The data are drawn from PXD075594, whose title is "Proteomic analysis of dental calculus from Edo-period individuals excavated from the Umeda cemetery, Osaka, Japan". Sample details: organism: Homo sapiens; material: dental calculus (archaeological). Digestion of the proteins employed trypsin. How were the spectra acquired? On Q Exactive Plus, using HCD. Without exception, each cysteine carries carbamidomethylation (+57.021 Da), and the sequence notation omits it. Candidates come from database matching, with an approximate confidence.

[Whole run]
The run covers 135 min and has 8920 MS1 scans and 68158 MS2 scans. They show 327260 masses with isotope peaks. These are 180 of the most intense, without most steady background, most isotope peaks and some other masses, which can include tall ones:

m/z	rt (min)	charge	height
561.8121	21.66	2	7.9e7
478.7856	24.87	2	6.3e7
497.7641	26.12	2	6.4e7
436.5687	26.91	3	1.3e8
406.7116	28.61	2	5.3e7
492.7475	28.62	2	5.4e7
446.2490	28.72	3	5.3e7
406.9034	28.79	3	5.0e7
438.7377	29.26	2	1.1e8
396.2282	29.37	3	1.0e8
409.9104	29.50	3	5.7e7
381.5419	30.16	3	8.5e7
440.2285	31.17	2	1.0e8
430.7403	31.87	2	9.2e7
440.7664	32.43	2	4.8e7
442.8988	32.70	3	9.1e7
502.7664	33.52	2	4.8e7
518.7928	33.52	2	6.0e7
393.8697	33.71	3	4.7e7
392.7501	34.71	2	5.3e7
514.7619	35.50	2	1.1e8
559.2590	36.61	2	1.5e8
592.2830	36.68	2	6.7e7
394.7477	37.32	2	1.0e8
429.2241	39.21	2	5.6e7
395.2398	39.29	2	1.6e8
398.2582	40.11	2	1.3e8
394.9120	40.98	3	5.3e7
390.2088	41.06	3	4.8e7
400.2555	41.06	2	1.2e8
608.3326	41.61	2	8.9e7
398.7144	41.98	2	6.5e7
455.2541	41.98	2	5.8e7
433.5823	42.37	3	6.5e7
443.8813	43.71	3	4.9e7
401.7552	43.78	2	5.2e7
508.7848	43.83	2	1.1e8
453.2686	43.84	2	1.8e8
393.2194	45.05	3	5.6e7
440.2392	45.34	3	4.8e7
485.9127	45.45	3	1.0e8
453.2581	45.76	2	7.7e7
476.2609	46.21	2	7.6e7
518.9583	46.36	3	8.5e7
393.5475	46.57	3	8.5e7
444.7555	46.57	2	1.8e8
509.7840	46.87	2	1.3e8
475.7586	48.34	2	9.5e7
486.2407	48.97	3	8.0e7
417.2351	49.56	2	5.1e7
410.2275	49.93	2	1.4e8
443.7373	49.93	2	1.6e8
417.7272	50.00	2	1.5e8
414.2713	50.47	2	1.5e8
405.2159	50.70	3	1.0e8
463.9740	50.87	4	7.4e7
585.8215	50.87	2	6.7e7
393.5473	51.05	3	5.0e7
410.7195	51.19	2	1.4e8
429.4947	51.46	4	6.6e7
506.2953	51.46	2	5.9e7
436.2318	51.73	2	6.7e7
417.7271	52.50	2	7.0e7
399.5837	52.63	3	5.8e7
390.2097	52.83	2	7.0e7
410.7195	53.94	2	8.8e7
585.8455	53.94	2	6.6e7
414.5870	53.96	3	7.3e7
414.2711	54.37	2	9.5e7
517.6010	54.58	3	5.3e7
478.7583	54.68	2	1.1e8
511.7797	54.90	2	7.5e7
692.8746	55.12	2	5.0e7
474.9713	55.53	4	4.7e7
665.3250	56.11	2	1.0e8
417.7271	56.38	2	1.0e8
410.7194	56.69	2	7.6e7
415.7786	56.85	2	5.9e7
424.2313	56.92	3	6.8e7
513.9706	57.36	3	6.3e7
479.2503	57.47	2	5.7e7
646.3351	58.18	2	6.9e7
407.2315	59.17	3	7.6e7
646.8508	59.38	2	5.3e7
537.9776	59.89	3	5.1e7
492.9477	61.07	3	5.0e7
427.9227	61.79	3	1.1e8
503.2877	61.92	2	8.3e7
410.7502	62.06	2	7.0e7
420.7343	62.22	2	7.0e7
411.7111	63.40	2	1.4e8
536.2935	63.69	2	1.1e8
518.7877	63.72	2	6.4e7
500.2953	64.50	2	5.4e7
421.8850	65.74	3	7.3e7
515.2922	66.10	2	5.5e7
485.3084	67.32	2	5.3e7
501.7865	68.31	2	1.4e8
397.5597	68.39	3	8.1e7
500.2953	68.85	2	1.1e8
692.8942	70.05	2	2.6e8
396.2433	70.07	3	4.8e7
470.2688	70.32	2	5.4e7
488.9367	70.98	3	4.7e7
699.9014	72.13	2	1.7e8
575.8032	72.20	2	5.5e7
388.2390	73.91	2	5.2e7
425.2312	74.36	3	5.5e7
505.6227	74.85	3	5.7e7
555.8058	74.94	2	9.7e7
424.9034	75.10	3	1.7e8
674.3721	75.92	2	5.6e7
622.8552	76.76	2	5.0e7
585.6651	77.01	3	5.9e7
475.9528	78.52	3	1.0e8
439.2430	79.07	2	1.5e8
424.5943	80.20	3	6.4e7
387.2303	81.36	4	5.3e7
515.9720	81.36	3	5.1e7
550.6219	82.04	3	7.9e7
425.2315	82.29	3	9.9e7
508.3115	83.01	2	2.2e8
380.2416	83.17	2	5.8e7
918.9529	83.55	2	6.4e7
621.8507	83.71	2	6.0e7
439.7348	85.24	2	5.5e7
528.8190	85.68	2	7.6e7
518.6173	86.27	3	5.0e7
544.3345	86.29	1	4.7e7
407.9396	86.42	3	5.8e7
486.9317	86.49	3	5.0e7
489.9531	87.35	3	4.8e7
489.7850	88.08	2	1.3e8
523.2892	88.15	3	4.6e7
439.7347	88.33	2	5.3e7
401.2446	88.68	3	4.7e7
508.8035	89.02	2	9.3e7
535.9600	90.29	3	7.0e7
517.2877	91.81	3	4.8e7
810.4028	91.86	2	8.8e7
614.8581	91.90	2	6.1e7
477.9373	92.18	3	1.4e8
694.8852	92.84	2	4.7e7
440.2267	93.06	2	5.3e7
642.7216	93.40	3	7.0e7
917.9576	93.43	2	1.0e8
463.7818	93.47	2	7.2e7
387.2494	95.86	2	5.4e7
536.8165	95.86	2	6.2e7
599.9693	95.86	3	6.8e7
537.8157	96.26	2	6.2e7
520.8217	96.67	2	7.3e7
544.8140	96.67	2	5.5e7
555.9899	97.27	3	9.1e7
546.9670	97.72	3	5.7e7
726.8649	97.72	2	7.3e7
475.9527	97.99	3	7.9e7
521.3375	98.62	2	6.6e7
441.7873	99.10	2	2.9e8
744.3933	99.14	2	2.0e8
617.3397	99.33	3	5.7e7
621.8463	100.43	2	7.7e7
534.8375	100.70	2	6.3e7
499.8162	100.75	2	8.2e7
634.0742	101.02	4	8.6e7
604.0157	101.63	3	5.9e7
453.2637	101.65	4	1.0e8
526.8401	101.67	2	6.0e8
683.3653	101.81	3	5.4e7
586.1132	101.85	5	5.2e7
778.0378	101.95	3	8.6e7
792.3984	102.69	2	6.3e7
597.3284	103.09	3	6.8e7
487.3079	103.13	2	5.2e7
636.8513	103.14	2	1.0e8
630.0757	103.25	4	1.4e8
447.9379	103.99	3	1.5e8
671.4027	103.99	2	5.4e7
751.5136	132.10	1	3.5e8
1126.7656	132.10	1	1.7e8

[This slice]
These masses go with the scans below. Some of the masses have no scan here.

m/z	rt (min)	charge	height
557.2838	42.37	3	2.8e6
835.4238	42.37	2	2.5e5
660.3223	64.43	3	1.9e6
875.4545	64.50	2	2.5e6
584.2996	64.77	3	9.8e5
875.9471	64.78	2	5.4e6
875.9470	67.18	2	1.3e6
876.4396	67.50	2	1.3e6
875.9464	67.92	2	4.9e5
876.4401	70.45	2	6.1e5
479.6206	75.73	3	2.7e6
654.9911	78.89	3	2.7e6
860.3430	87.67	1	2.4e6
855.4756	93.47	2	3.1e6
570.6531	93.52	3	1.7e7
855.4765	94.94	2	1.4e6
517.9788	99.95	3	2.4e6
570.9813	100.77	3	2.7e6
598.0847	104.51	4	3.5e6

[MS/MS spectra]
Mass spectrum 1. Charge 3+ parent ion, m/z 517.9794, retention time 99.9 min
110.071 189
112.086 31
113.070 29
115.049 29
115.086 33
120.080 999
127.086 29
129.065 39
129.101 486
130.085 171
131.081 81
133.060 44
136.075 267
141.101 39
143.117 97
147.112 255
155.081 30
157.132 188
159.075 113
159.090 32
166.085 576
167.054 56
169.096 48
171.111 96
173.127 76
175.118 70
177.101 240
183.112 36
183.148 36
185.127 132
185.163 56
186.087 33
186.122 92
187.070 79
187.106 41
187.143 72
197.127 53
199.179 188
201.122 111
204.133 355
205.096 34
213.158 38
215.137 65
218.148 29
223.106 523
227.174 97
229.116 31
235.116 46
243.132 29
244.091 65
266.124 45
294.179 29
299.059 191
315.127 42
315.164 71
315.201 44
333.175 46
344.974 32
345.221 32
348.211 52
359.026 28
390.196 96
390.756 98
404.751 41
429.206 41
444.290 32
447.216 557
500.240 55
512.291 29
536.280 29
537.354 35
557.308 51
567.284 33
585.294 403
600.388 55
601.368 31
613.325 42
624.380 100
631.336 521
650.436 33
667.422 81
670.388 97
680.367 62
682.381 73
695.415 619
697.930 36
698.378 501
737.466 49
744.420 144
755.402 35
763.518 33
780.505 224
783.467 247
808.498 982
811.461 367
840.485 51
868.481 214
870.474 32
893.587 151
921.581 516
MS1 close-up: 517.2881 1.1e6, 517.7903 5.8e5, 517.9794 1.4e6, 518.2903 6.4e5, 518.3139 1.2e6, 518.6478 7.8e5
Marked peaks:
112.086 immonium R-NH3
129.101 y1-H2O
130.085 y1-NH3
131.081 a2
147.112 y1
159.075 b2
186.087 internal-AGG
186.122 y2-H2O
187.106 y2-NH3
204.133 y2
244.091 internal-GGE
315.127 internal-AGGE
315.164 y3-H2O
333.175 y3
348.211 b7²⁺
390.196 y4
404.751 b8²⁺
429.206 y5-H2O
447.216 y5
500.240 y6-H2O
601.368 b13-H2O²⁺
613.325 y7-H2O
624.380 b6
631.336 y7
667.422 a7
695.415 b7
744.420 y8
780.505 a8
808.498 b8
893.587 a9
921.581 b9
Proposed peptide: ASPRVLAIILAGGEGK
Chance of being right: 99%

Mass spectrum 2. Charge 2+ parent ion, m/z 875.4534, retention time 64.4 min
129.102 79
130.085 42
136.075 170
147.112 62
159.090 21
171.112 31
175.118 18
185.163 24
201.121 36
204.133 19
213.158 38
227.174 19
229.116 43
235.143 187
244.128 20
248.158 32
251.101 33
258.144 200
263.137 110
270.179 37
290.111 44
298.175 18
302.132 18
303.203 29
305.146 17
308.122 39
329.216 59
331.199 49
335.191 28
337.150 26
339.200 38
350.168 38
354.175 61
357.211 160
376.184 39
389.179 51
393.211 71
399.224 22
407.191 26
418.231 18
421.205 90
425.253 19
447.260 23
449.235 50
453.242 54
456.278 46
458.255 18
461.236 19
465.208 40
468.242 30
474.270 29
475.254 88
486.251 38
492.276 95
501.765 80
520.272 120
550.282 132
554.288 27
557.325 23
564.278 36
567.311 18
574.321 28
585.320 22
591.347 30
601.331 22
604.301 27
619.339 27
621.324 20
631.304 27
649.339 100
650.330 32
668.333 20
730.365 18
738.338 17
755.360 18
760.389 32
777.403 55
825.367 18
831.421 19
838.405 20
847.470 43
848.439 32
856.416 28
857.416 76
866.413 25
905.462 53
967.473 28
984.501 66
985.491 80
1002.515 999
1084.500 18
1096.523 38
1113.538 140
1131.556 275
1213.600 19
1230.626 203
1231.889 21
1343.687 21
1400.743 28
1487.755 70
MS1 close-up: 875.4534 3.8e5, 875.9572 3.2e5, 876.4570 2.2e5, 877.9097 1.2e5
Marked peaks:
129.102 y1-H2O
130.085 y1-NH3
136.075 immonium Y
147.112 y1
171.112 internal-GL
185.163 internal-LV-CO
201.121 internal-VT
213.158 internal-LV
229.116 internal-VE
235.143 a2
248.158 y2
251.101 internal-YS
258.144 internal-SGL
263.137 b2
270.179 internal-GLV
290.111 internal-YSG-H2O
308.122 internal-YSG
335.191 y3
350.168 b3
354.175 internal-PGAQ
357.211 internal-SGLV
389.179 b4-H2O
399.224 internal-GLVE
407.191 b4
421.205 internal-YSGL
449.235 y4
453.242 y9²⁺
492.276 a5
501.765 y10²⁺
520.272 b5
550.282 y5
554.288 internal-PGAQVT
591.347 a6
601.331 b6-H2O
619.339 b6
649.339 y6
730.365 b7-H2O
760.389 y7-NH3
777.403 y7
831.421 y8-NH3
848.439 y8
905.462 y9
984.501 y10-H2O
985.491 y10-NH3
1002.515 y10
1113.538 y11-H2O
1131.556 y11
1213.600 y12-NH3
1230.626 y12
1343.687 y13
1400.743 y14
1487.755 y15
Proposed peptide: VYSGLVEPGAQVTNSTK
Chance of being right: 99%

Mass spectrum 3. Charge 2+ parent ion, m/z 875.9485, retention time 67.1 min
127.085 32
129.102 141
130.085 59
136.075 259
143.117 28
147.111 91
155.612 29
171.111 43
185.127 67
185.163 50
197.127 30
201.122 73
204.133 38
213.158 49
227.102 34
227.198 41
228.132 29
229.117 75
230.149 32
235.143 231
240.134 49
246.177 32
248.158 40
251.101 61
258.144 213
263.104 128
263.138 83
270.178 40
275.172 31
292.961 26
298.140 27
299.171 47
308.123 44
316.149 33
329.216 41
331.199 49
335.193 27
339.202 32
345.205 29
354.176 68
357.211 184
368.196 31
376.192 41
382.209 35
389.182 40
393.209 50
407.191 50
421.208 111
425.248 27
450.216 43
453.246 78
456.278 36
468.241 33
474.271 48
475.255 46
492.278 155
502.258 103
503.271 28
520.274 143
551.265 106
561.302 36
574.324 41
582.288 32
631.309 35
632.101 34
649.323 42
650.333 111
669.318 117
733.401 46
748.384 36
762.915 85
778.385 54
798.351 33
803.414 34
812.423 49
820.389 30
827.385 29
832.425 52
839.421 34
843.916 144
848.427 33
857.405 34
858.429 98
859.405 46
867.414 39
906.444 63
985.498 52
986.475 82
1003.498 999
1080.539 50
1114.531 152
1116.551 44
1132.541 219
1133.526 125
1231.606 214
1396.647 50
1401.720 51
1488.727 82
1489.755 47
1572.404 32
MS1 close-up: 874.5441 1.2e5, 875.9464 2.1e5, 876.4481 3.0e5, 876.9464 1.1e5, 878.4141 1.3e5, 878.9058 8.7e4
Relative to scan 2, the neutral mass is about 0.99 Da heavier. The peaks in common include that scan's b2, b4, b5, y1, y2 and y3. Shifted by that mass: that scan's y4 to 450.216, y5 to 551.265, y6 to 650.333, y7 to 778.385, y9 to 906.444.
Marked peaks:
129.102 y1-H2O
130.085 y1-NH3
136.075 immonium Y
143.117 internal-GL-CO
147.111 y1
171.111 internal-GL
185.163 internal-LV-CO
201.122 internal-VT
213.158 internal-LV
227.102 internal-EP
228.132 internal-QV
229.117 internal-VE
230.149 y2-H2O
235.143 a2
240.134 internal-SGL-H2O
248.158 y2
251.101 internal-YS
258.144 internal-SGL
263.138 b2
270.178 internal-GLV
298.140 internal-VTN[Deamidated]-H2O
299.171 internal-AQV
308.123 internal-YSG
316.149 internal-VTN[Deamidated]
335.193 y3
354.176 internal-PGAQ
357.211 internal-SGLV
389.182 b4-H2O
407.191 b4
421.208 internal-YSGL
450.216 y4
453.246 internal-PGAQV
492.278 a5
502.258 y10²⁺
520.274 b5
551.265 y5
650.333 y6
748.384 b7
778.385 y7
867.414 precursor-NH3²⁺
906.444 y9
985.498 y10-H2O
986.475 y10-NH3
1003.498 y10
1114.531 y11-H2O
1132.541 y11
1231.606 y12
1401.720 y14
1488.727 y15
Proposed peptide: VYSGLVEPGAQVTN[Deamidated]STK
Chance of being right: 98%

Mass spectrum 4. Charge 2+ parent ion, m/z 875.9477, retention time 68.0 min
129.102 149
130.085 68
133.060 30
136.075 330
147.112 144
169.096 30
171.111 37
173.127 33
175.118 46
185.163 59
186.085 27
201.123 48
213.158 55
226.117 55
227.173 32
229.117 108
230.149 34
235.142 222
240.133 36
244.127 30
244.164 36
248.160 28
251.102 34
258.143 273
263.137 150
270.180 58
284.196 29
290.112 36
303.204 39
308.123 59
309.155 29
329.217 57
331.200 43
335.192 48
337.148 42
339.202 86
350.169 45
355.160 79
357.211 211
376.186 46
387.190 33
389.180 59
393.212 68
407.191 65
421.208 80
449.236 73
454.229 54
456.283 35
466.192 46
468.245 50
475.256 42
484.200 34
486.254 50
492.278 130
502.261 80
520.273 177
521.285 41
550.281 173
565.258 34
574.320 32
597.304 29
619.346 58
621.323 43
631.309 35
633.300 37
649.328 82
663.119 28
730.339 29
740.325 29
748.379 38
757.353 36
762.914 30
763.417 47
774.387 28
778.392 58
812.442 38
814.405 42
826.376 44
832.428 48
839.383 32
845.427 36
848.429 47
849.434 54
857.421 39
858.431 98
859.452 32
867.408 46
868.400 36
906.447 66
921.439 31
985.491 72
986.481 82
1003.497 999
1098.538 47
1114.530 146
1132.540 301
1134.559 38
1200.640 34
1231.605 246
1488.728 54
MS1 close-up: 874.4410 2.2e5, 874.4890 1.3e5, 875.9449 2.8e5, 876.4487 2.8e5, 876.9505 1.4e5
The same precursor as scan 3. A modification may sit on another residue here, which would move the fragments between the two sites. The peaks in common include scan 3's y3, y7, y9, y10, y10²⁺, y11, y12 and y15.
Marked peaks:
129.102 y1-H2O
130.085 y1-NH3
136.075 immonium Y
147.112 y1
171.111 internal-GL
173.127 internal-VT-CO
185.163 internal-LV-CO
201.123 internal-VT
213.158 internal-LV
226.117 internal-PGA
229.117 internal-VE
230.149 y2-H2O
235.142 a2
240.133 internal-SGL-H2O
248.160 y2
251.102 internal-YS
258.143 internal-SGL
263.137 b2
270.180 internal-GLV
290.112 internal-YSG-H2O
308.123 internal-YSG
335.192 y3
350.169 b3
355.160 internal-EPGA
357.211 internal-SGLV
389.180 b4-H2O
407.191 b4
421.208 internal-YSGL
449.236 y4
454.229 internal-PGAQ[Deamidated]V
492.278 a5
502.261 y10²⁺
520.273 b5
550.281 y5
619.346 b6
748.379 b7
778.392 y7
845.427 b8
849.434 y8
906.447 y9
985.491 y10-H2O
986.481 y10-NH3
1003.497 y10
1114.530 y11-H2O
1132.540 y11
1231.605 y12
1488.728 y15
Proposed peptide: VYSGLVEPGAQ[Deamidated]VTNSTK
Chance of being right: 95%

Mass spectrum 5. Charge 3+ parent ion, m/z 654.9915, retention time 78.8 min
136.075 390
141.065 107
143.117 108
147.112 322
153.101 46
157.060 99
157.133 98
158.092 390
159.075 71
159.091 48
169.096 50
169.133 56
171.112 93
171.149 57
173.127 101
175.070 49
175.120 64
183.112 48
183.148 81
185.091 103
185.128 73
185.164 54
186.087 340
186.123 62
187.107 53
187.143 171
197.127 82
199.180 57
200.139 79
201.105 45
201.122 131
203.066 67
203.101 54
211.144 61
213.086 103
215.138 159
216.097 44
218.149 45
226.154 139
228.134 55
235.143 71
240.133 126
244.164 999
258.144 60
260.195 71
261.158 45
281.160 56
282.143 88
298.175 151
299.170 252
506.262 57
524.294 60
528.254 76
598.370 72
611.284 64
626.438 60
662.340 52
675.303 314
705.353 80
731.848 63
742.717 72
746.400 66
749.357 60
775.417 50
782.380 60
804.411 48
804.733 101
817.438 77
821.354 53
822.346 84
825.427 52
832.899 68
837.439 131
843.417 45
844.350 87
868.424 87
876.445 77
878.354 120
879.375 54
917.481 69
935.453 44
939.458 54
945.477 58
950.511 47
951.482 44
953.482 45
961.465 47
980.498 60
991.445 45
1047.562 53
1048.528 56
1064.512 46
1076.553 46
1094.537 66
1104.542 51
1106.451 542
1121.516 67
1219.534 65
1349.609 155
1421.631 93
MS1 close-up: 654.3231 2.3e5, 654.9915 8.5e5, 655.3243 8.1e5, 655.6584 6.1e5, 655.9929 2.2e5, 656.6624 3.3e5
Marked peaks:
147.112 y1
158.092 a2
186.087 b2
226.154 y2-H2O
244.164 y2
281.160 b3-H2O
282.143 b3-NH3
299.170 b3
506.262 y4
528.254 internal-PMGGGK
675.303 y14²⁺
731.848 y15²⁺
782.380 y16²⁺
832.899 y17²⁺
939.458 b10-NH3
1121.516 y12
1349.609 y14
Proposed peptide: NALTTLPMGGGKGGSDFDPK
Chance of being right: 99%

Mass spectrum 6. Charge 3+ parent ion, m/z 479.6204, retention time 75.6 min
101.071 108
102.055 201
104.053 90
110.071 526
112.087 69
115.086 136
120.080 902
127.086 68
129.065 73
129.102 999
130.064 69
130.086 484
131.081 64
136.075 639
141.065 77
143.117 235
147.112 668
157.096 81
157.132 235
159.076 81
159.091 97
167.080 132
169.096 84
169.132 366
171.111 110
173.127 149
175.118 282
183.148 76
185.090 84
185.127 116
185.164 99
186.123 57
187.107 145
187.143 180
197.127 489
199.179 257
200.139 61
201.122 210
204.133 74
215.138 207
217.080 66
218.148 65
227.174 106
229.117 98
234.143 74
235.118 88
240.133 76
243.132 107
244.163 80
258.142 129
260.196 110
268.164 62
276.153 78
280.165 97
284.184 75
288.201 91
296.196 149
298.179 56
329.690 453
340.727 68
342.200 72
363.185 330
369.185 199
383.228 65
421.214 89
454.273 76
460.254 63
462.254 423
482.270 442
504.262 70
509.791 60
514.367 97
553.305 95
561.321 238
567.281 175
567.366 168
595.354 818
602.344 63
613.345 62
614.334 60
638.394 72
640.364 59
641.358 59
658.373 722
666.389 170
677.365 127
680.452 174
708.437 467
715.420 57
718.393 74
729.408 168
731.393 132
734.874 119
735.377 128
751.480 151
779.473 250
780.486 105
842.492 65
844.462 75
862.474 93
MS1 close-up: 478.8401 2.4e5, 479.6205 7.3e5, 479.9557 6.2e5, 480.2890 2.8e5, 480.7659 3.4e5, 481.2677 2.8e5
Marked peaks:
102.055 immonium E
112.087 immonium R-NH3
129.102 y1-H2O
130.086 y1-NH3
147.112 y1
258.142 y2-H2O
268.164 internal-APV
276.153 y2
296.196 internal-PVV
298.179 b5²⁺
329.690 y6²⁺
342.200 internal-DII
363.185 y3
369.185 b3
383.228 internal-PVVS
454.273 a4
462.254 y4
482.270 b4
561.321 y5
595.354 b5
640.364 y6-H2O
658.373 y6
708.437 b6
729.408 y7
751.480 a7
779.473 b7
842.492 y8
Proposed peptide: PRDIILAPVVSEK
Chance of being right: 50%
Other possibilities: PRDIIIAPVVSEK [50%]
Leucine and isoleucine cannot be told apart here.

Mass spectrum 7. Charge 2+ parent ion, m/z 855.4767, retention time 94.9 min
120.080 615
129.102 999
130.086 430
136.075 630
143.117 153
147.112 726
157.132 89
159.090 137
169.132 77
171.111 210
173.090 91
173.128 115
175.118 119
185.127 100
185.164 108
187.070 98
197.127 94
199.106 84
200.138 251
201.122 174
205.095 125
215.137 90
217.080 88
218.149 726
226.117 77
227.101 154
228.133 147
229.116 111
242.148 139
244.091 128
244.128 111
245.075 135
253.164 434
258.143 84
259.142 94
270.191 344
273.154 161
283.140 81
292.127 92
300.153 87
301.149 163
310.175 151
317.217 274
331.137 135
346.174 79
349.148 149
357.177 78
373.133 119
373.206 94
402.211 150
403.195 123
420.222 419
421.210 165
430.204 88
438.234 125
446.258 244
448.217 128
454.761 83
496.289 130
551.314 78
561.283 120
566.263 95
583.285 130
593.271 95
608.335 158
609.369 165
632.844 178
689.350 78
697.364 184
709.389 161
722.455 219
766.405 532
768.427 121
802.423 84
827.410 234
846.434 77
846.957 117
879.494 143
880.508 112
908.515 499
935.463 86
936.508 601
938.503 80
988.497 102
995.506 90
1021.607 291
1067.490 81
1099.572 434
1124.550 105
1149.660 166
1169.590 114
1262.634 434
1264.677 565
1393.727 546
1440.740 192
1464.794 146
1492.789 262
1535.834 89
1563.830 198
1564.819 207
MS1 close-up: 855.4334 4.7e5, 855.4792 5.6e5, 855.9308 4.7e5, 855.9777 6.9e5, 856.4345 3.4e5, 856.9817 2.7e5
Marked peaks:
129.102 y1-H2O
130.086 y1-NH3
147.112 y1
200.138 y2-H2O
201.122 y2-NH3
218.149 y2
253.164 b2-NH3
270.191 b2
300.153 internal-LGE
317.217 y3
357.177 internal-IQD
373.133 internal-QDE
446.258 y4
454.761 b8²⁺
496.289 b4
561.283 y5
609.369 b5
632.844 b11²⁺
689.350 y6
697.364 b12²⁺
722.455 b6
802.423 y7
846.957 precursor-NH3²⁺
908.515 b8
988.497 y9
1021.607 b9
1149.660 b10
1264.677 b11
1393.727 b12
1440.740 y13
1464.794 a13
1492.789 b13
1535.834 a14
1563.830 b14
Proposed peptide: LRPEILGEIQDEVAK
Chance of being right: 45%
Other possibilities: LRPEILGEIQEDVAK [30%]
Two adjacent residues could be the other way round.

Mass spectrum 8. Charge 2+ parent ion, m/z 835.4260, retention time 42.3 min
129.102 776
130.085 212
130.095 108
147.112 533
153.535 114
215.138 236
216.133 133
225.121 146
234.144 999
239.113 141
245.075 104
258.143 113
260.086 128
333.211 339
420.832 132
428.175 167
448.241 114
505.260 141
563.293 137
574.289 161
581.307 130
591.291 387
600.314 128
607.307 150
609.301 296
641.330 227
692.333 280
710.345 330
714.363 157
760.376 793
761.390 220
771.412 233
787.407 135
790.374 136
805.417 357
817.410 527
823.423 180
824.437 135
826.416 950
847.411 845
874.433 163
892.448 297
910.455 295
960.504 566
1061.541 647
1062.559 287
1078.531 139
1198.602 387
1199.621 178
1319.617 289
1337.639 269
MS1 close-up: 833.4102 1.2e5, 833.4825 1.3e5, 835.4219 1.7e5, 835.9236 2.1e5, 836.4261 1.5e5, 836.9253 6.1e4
Marked peaks:
129.102 y1-H2O
130.085 y1-NH3
147.112 y1
215.138 a2
216.133 y2-H2O
225.121 b2-H2O
234.144 y2
239.113 internal-TH
260.086 internal-SGD
333.211 y3
428.175 internal-PASGD
448.241 y4
505.260 y5
574.289 y6-H2O
591.291 b6-H2O
609.301 b6
641.330 y13-H2O²⁺
692.333 b7-H2O
710.345 b7
714.363 y15²⁺
760.376 y8
805.417 b8-H2O
823.423 b8
826.416 precursor-H2O²⁺
847.411 y9
892.448 b9-H2O
910.455 b9
960.504 y10
1061.541 y11
1078.531 b11
1198.602 y12
1319.617 b14-H2O
1337.639 b14
Proposed peptide: ELGATHTISPASGDVSK
Chance of being right: 99%

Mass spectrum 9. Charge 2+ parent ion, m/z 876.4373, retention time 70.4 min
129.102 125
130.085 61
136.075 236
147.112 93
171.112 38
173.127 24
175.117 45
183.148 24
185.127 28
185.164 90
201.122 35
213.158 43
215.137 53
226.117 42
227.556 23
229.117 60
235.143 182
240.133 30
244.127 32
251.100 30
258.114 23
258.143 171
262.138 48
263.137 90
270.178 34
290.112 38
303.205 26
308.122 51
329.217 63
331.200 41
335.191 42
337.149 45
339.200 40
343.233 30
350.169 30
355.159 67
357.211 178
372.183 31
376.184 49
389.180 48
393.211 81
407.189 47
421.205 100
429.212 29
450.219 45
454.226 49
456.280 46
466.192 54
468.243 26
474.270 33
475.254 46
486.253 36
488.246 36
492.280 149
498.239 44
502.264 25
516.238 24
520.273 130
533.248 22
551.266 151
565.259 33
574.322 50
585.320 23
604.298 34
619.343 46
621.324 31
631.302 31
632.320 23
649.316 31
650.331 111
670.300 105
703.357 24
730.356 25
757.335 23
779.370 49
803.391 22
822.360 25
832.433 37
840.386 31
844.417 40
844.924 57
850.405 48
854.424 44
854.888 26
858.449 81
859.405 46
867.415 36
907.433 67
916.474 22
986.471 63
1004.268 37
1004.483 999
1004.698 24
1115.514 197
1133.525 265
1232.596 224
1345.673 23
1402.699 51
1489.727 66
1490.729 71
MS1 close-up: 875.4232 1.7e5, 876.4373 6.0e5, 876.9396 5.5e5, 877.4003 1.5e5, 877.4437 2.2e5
Compared with scan 3, this peptide measures about 0.98 Da heavier. Recurring here: scan 3's b2, b4, b5, y1, y3, y4, y5 and y6. Shifted by that mass: scan 3's y7 to 779.370, y9 to 907.433, y10 to 1004.483, y11 to 1133.525, y12 to 1232.596.
Marked peaks:
129.102 y1-H2O
130.085 y1-NH3
136.075 immonium Y
147.112 y1
171.112 internal-GL
173.127 internal-VT-CO
185.164 internal-LV-CO
201.122 internal-VT
213.158 internal-LV
226.117 internal-PGA
229.117 internal-VE
235.143 a2
240.133 internal-SGL-H2O
251.100 internal-YS
258.143 internal-SGL
263.137 b2
270.178 internal-GLV
290.112 internal-YSG-H2O
308.122 internal-YSG
335.191 y3
350.169 b3
355.159 internal-EPGA
357.211 internal-SGLV
389.180 b4-H2O
407.189 b4
421.205 internal-YSGL
450.219 y4
454.226 y9²⁺
492.280 a5
502.264 b5-H2O
520.273 b5
533.248 y5-H2O
551.266 y5
619.343 b6
632.320 y6-H2O
650.331 y6
779.370 y7
850.405 y8
907.433 y9
986.471 y10-H2O
1004.483 y10
1115.514 y11-H2O
1133.525 y11
1232.596 y12
1345.673 y13
1402.699 y14
1489.727 y15
1490.729 y15 iso1
Proposed peptide: VYSGLVEPGAQ[Deamidated]VTN[Deamidated]STK
Chance of being right: 99%

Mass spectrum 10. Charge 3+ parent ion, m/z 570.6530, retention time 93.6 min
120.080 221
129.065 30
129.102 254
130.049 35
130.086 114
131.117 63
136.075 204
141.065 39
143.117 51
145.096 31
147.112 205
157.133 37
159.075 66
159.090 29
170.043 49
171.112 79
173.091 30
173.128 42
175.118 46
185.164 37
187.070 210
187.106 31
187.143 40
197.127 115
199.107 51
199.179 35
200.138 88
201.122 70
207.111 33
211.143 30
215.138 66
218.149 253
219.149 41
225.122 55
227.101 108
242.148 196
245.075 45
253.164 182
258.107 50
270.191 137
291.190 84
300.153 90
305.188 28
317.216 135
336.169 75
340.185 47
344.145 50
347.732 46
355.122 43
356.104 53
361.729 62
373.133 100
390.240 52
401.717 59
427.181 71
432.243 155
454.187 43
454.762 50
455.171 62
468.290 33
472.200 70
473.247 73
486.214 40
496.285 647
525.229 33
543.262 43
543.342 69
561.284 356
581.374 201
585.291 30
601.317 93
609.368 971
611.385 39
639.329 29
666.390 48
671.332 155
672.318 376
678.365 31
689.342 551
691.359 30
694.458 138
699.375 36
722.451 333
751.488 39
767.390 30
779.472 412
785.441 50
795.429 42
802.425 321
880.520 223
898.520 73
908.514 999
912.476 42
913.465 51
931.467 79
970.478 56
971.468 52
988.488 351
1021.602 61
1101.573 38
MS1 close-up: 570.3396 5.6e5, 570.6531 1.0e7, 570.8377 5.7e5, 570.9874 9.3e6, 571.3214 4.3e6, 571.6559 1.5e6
Marked peaks:
129.102 y1-H2O
130.086 y1-NH3
143.117 internal-LG-CO
147.112 y1
159.075 internal-GE-CO
171.112 internal-LG
175.118 b3-H2O²⁺
187.070 internal-GE
199.107 internal-PE-CO
200.138 y2-H2O
201.122 y2-NH3
218.149 y2
227.101 internal-PE
242.148 internal-IQ
245.075 internal-ED
253.164 b2-NH3
258.107 internal-QE
270.191 b2
300.153 internal-LGE
305.188 b5²⁺
317.216 y3
336.169 y6-H2O²⁺
340.185 internal-PEI
344.145 internal-EDV
355.122 internal-QED-H2O
361.729 b6²⁺
373.133 internal-QED
390.240 b7²⁺
401.717 y7²⁺
432.243 y4
454.762 b8²⁺
468.290 a4
472.200 internal-QEDV
486.214 internal-IQED
496.285 b4
561.284 y5
581.374 a5
609.368 b5
639.329 internal-PEILGE
671.332 y6-H2O
672.318 y6-NH3
689.342 y6
694.458 a6
722.451 b6
779.472 b7
802.425 y7
880.520 a8
908.514 b8
913.465 y8-H2O
931.467 y8
970.478 y9-H2O
971.468 y9-NH3
988.488 y9
1021.602 b9
1101.573 y10
Proposed peptide: LRPEILGEIQEDVAK
Chance of being right: 99%

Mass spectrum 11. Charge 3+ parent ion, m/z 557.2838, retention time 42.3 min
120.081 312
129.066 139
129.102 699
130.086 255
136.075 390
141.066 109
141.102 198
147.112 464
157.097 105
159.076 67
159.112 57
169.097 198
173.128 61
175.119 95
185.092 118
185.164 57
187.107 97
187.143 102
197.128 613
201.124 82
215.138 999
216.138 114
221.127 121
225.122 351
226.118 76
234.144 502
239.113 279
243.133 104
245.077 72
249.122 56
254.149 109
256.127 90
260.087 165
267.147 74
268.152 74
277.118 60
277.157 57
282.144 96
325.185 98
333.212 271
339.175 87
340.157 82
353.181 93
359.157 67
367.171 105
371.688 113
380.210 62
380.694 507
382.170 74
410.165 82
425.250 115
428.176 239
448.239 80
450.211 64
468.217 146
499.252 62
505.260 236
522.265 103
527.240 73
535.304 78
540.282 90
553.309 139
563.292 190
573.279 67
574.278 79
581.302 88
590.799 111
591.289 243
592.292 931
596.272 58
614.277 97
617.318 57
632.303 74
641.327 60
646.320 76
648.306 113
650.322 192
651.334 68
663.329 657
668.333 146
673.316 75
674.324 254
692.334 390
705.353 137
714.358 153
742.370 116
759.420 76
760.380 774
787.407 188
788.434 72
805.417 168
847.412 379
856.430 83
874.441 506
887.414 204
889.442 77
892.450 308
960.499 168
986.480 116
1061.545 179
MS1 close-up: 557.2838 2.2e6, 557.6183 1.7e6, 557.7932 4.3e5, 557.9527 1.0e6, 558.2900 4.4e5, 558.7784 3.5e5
Same neutral mass as scan 8, at another charge and at about the same time. Recurring here: scan 8's y3, y4, y5, y8, y9, y10, y11 and y15²⁺.
Marked peaks:
129.066 internal-GA
129.102 y1-H2O
130.086 y1-NH3
141.066 internal-AS-H2O
141.102 internal-PA-CO
147.112 y1
157.097 internal-SP-CO
159.076 internal-AS
159.112 internal-VS-CO
169.097 internal-PA
173.128 internal-IS-CO
185.092 internal-SP
187.107 internal-VS
201.124 internal-IS
215.138 a2
225.122 b2-H2O
234.144 y2
239.113 internal-TH
243.133 b2
256.127 internal-SPA
260.087 internal-SGD
282.144 b3-H2O
333.212 y3
353.181 b4-H2O
359.157 internal-SGDV
367.171 internal-GATH
371.688 y8-H2O²⁺
380.694 y8²⁺
428.176 internal-PASGD
448.239 y4
505.260 y5
522.265 y11-H2O²⁺
574.278 y6-H2O
590.799 y12-H2O²⁺
591.289 b6-H2O
592.292 y6
641.327 y13-H2O²⁺
650.322 y13²⁺
663.329 y7
692.334 b7-H2O
705.353 y15-H2O²⁺
714.358 y15²⁺
742.370 y8-H2O
760.380 y8
805.417 b8-H2O
847.412 y9
892.450 b9-H2O
960.499 y10
1061.545 y11
Proposed peptide: ELGATHTISPASGDVSK
Chance of being right: 99%

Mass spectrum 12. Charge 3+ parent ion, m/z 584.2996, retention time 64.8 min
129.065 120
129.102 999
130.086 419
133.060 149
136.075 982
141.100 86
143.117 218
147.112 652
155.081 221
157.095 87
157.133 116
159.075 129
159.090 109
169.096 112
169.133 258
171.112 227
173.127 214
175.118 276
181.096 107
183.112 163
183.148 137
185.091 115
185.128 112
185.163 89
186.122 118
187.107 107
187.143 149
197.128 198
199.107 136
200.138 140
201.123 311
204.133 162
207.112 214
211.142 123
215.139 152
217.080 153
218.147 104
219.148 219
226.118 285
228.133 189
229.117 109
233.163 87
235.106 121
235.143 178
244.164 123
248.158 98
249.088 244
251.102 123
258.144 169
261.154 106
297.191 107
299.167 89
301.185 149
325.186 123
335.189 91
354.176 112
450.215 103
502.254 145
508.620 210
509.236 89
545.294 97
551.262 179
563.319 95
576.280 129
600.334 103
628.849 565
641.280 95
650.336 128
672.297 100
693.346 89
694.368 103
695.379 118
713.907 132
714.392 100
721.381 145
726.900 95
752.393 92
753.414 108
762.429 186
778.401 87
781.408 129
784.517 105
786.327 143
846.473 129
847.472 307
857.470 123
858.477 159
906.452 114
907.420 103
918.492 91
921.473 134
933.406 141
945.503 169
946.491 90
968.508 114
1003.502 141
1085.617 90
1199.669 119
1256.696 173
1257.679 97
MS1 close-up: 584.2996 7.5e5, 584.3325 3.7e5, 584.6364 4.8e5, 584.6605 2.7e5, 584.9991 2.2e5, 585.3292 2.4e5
Same neutral mass as scan 4, at another charge, but 3 min earlier. A modification may sit on another residue here, which would move the fragments between the two sites. Shared peaks include scan 4's y1, y2, y3, y7, y9, y10 and y10²⁺.
Marked peaks:
129.102 y1-H2O
130.086 y1-NH3
136.075 immonium Y
147.112 y1
235.143 a2
248.158 y2
335.189 y3
450.215 y4
502.254 y10²⁺
551.262 y5
650.336 y6
778.401 y7
906.452 y9
1003.502 y10
Proposed peptide: VYSGLVEPGAQVTN[Deamidated]STK
Chance of being right: 95%

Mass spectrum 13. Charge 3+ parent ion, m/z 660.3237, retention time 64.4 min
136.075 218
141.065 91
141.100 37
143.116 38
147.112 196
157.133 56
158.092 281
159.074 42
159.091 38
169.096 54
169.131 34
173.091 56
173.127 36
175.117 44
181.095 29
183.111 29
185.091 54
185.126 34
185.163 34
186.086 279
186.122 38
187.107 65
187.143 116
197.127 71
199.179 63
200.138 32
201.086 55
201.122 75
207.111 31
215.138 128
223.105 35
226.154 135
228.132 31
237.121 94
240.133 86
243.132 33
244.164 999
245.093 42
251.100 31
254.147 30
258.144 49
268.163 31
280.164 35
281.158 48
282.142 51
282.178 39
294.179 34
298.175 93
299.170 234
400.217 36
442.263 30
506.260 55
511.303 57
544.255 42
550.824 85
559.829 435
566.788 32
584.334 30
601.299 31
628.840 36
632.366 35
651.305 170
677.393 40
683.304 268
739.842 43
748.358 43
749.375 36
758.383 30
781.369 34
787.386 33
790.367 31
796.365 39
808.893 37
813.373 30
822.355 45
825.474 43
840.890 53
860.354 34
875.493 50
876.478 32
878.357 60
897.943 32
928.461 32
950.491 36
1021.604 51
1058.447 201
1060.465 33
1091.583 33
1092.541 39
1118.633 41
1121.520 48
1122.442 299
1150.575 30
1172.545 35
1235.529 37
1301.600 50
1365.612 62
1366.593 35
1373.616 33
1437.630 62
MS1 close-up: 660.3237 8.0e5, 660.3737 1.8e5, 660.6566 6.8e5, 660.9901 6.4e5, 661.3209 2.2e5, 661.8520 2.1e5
Against scan 5, this peptide measures about 16.00 Da heavier. Recurring here: scan 5's b2, b3, y1, y2, y4 and y12. Shifted by that mass, divided by the ion's charge: that scan's y14 to 1365.612, y14²⁺ to 683.304, y15²⁺ to 739.842, y16²⁺ to 790.367, y17²⁺ to 840.890.
Marked peaks:
147.112 y1
158.092 a2
186.086 b2
226.154 y2-H2O
244.164 y2
281.158 b3-H2O
282.142 b3-NH3
299.170 b3
400.217 b4
506.260 y4
544.255 internal-PM[Oxidation]GGGK
651.305 y14-CH4SO²⁺
683.304 y14²⁺
739.842 y15²⁺
781.369 y16-H2O²⁺
790.367 y16²⁺
808.893 y17-CH4SO²⁺
822.355 y8
840.890 y17²⁺
1121.520 y12
1301.600 y14-CH4SO
1365.612 y14
Proposed peptide: NALTTLPM[Oxidation]GGGKGGSDFDPK
Chance of being right: 99%
Looks chimeric with: AEPPVLQAAPTPK/2 at m/z 659.87, with b2 201.086, y4 442.263, y6 584.334, y8 825.474, y10 1021.604

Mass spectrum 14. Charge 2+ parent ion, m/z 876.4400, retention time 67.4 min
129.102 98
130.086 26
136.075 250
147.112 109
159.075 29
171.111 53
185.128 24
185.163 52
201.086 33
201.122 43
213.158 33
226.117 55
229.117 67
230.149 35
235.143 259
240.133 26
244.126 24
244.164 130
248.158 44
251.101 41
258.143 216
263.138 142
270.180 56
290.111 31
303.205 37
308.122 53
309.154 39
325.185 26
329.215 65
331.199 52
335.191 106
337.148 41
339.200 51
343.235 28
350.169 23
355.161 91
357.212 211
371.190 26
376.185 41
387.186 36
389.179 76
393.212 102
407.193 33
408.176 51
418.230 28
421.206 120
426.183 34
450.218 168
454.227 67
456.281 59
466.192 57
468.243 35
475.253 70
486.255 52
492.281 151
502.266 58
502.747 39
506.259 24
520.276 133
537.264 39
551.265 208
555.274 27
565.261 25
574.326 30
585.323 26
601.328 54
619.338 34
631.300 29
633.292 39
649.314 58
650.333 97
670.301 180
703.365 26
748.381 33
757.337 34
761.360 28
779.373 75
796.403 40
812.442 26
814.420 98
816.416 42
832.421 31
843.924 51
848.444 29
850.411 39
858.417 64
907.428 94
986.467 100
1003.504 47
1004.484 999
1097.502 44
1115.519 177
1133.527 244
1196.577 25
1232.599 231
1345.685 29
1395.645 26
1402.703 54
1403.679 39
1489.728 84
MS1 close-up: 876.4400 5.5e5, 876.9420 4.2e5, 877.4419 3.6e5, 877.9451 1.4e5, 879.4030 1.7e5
The same precursor as scan 9, but 3 min earlier. Shared peaks include that scan's y8, y9, y10, y11, y12, y13, y14 and y15.
Marked peaks:
129.102 y1-H2O
130.086 y1-NH3
136.075 immonium Y
147.112 y1
171.111 internal-GL
185.163 internal-LV-CO
201.086 internal-AQ[Deamidated]
201.122 internal-VT
213.158 internal-LV
226.117 internal-PGA
229.117 internal-VE
230.149 y2-H2O
235.143 a2
240.133 internal-SGL-H2O
248.158 y2
251.101 internal-YS
258.143 internal-SGL
263.138 b2
270.180 internal-GLV
290.111 internal-YSG-H2O
308.122 internal-YSG
335.191 y3
350.169 b3
355.161 internal-EPGA
357.212 internal-SGLV
389.179 b4-H2O
407.193 b4
421.206 internal-YSGL
450.218 y4
454.227 internal-PGAQ[Deamidated]V
492.281 a5
502.266 b5-H2O
502.747 y10²⁺
520.276 b5
551.265 y5
555.274 internal-PGAQ[Deamidated]VT
601.328 b6-H2O
619.338 b6
650.333 y6
748.381 b7
761.360 y7-H2O
779.373 y7
850.411 y8
907.428 y9
986.467 y10-H2O
1004.484 y10
1115.519 y11-H2O
1133.527 y11
1232.599 y12
1345.685 y13
1402.703 y14
1489.728 y15
Proposed peptide: VYSGLVEPGAQ[Deamidated]VTN[Deamidated]STK
Chance of being right: 99%

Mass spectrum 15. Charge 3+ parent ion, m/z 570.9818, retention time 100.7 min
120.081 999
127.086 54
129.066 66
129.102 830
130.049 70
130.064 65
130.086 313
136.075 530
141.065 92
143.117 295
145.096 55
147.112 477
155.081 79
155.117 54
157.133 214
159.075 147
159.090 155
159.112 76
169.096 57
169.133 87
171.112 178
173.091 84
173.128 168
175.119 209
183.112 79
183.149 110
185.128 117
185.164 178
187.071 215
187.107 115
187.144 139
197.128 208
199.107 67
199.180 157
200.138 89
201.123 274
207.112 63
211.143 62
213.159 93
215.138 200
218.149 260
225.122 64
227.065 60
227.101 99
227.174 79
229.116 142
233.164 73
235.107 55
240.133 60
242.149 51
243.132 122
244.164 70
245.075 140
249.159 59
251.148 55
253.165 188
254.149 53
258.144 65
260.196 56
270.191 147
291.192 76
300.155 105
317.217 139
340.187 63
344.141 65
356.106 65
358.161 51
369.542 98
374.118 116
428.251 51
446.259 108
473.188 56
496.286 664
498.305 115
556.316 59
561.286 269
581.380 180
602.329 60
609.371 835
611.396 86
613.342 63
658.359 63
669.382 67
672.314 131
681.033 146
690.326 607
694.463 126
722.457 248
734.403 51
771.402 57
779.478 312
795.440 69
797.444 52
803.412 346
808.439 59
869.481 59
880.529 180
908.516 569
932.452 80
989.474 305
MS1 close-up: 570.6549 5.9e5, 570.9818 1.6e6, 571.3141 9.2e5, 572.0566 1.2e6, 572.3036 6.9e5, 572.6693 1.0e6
Relative to scan 10, the neutral mass is about 0.99 Da heavier. Shared peaks include scan 10's b5, b6, b7, b8, y1, y2, y3 and y5. Moved by the same mass: scan 10's y6 to 690.326, y7 to 803.412, y8 to 932.452, y9 to 989.474.
Marked peaks:
127.086 b2-NH3²⁺
129.102 y1-H2O
130.086 y1-NH3
143.117 internal-LG-CO
147.112 y1
159.075 internal-GE-CO
159.112 y3²⁺
171.112 internal-LG
175.119 b3-H2O²⁺
187.071 internal-GE
199.107 internal-PE-CO
199.180 internal-IL-CO
200.138 y2-H2O
201.123 y2-NH3
215.138 internal-EI-CO
218.149 y2
225.122 internal-EI-H2O
227.065 internal-ED-H2O
227.101 internal-PE
227.174 internal-IL
240.133 b4-NH3²⁺
243.132 internal-EI
245.075 internal-ED
253.165 b2-NH3
270.191 b2
300.155 internal-LGE
317.217 y3
340.187 internal-PEI
356.106 internal-Q[Deamidated]ED-H2O
374.118 internal-Q[Deamidated]ED
473.188 internal-Q[Deamidated]EDV
496.286 b4
561.286 y5
609.371 b5
672.314 y6-H2O
690.326 y6
694.463 a6
722.457 b6
779.478 b7
803.412 y7
908.516 b8
932.452 y8
989.474 y9
Proposed peptide: LRPEILGEIQ[Deamidated]EDVAK
Chance of being right: 98%

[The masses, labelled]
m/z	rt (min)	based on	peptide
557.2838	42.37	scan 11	ELGATHTISPASGDVSK
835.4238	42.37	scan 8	ELGATHTISPASGDVSK
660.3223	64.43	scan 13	NALTTLPM[Oxidation]GGGKGGSDFDPK
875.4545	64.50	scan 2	VYSGLVEPGAQVTNSTK
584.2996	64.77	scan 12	VYSGLVEPGAQVTN[Deamidated]STK
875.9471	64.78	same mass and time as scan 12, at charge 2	VYSGLVEPGAQVTN[Deamidated]STK
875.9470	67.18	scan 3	VYSGLVEPGAQVTN[Deamidated]STK
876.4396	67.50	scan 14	VYSGLVEPGAQ[Deamidated]VTN[Deamidated]STK
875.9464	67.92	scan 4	VYSGLVEPGAQ[Deamidated]VTNSTK
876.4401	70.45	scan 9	VYSGLVEPGAQ[Deamidated]VTN[Deamidated]STK
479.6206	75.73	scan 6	PRDIILAPVVSEK (I or L uncertain)
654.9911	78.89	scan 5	NALTTLPMGGGKGGSDFDPK
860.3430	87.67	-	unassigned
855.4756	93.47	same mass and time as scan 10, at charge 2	LRPEILGEIQEDVAK
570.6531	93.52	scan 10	LRPEILGEIQEDVAK
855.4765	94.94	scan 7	LRPEILGEIQDEVAK (only a guess)
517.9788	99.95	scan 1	ASPRVLAIILAGGEGK
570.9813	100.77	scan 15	LRPEILGEIQ[Deamidated]EDVAK
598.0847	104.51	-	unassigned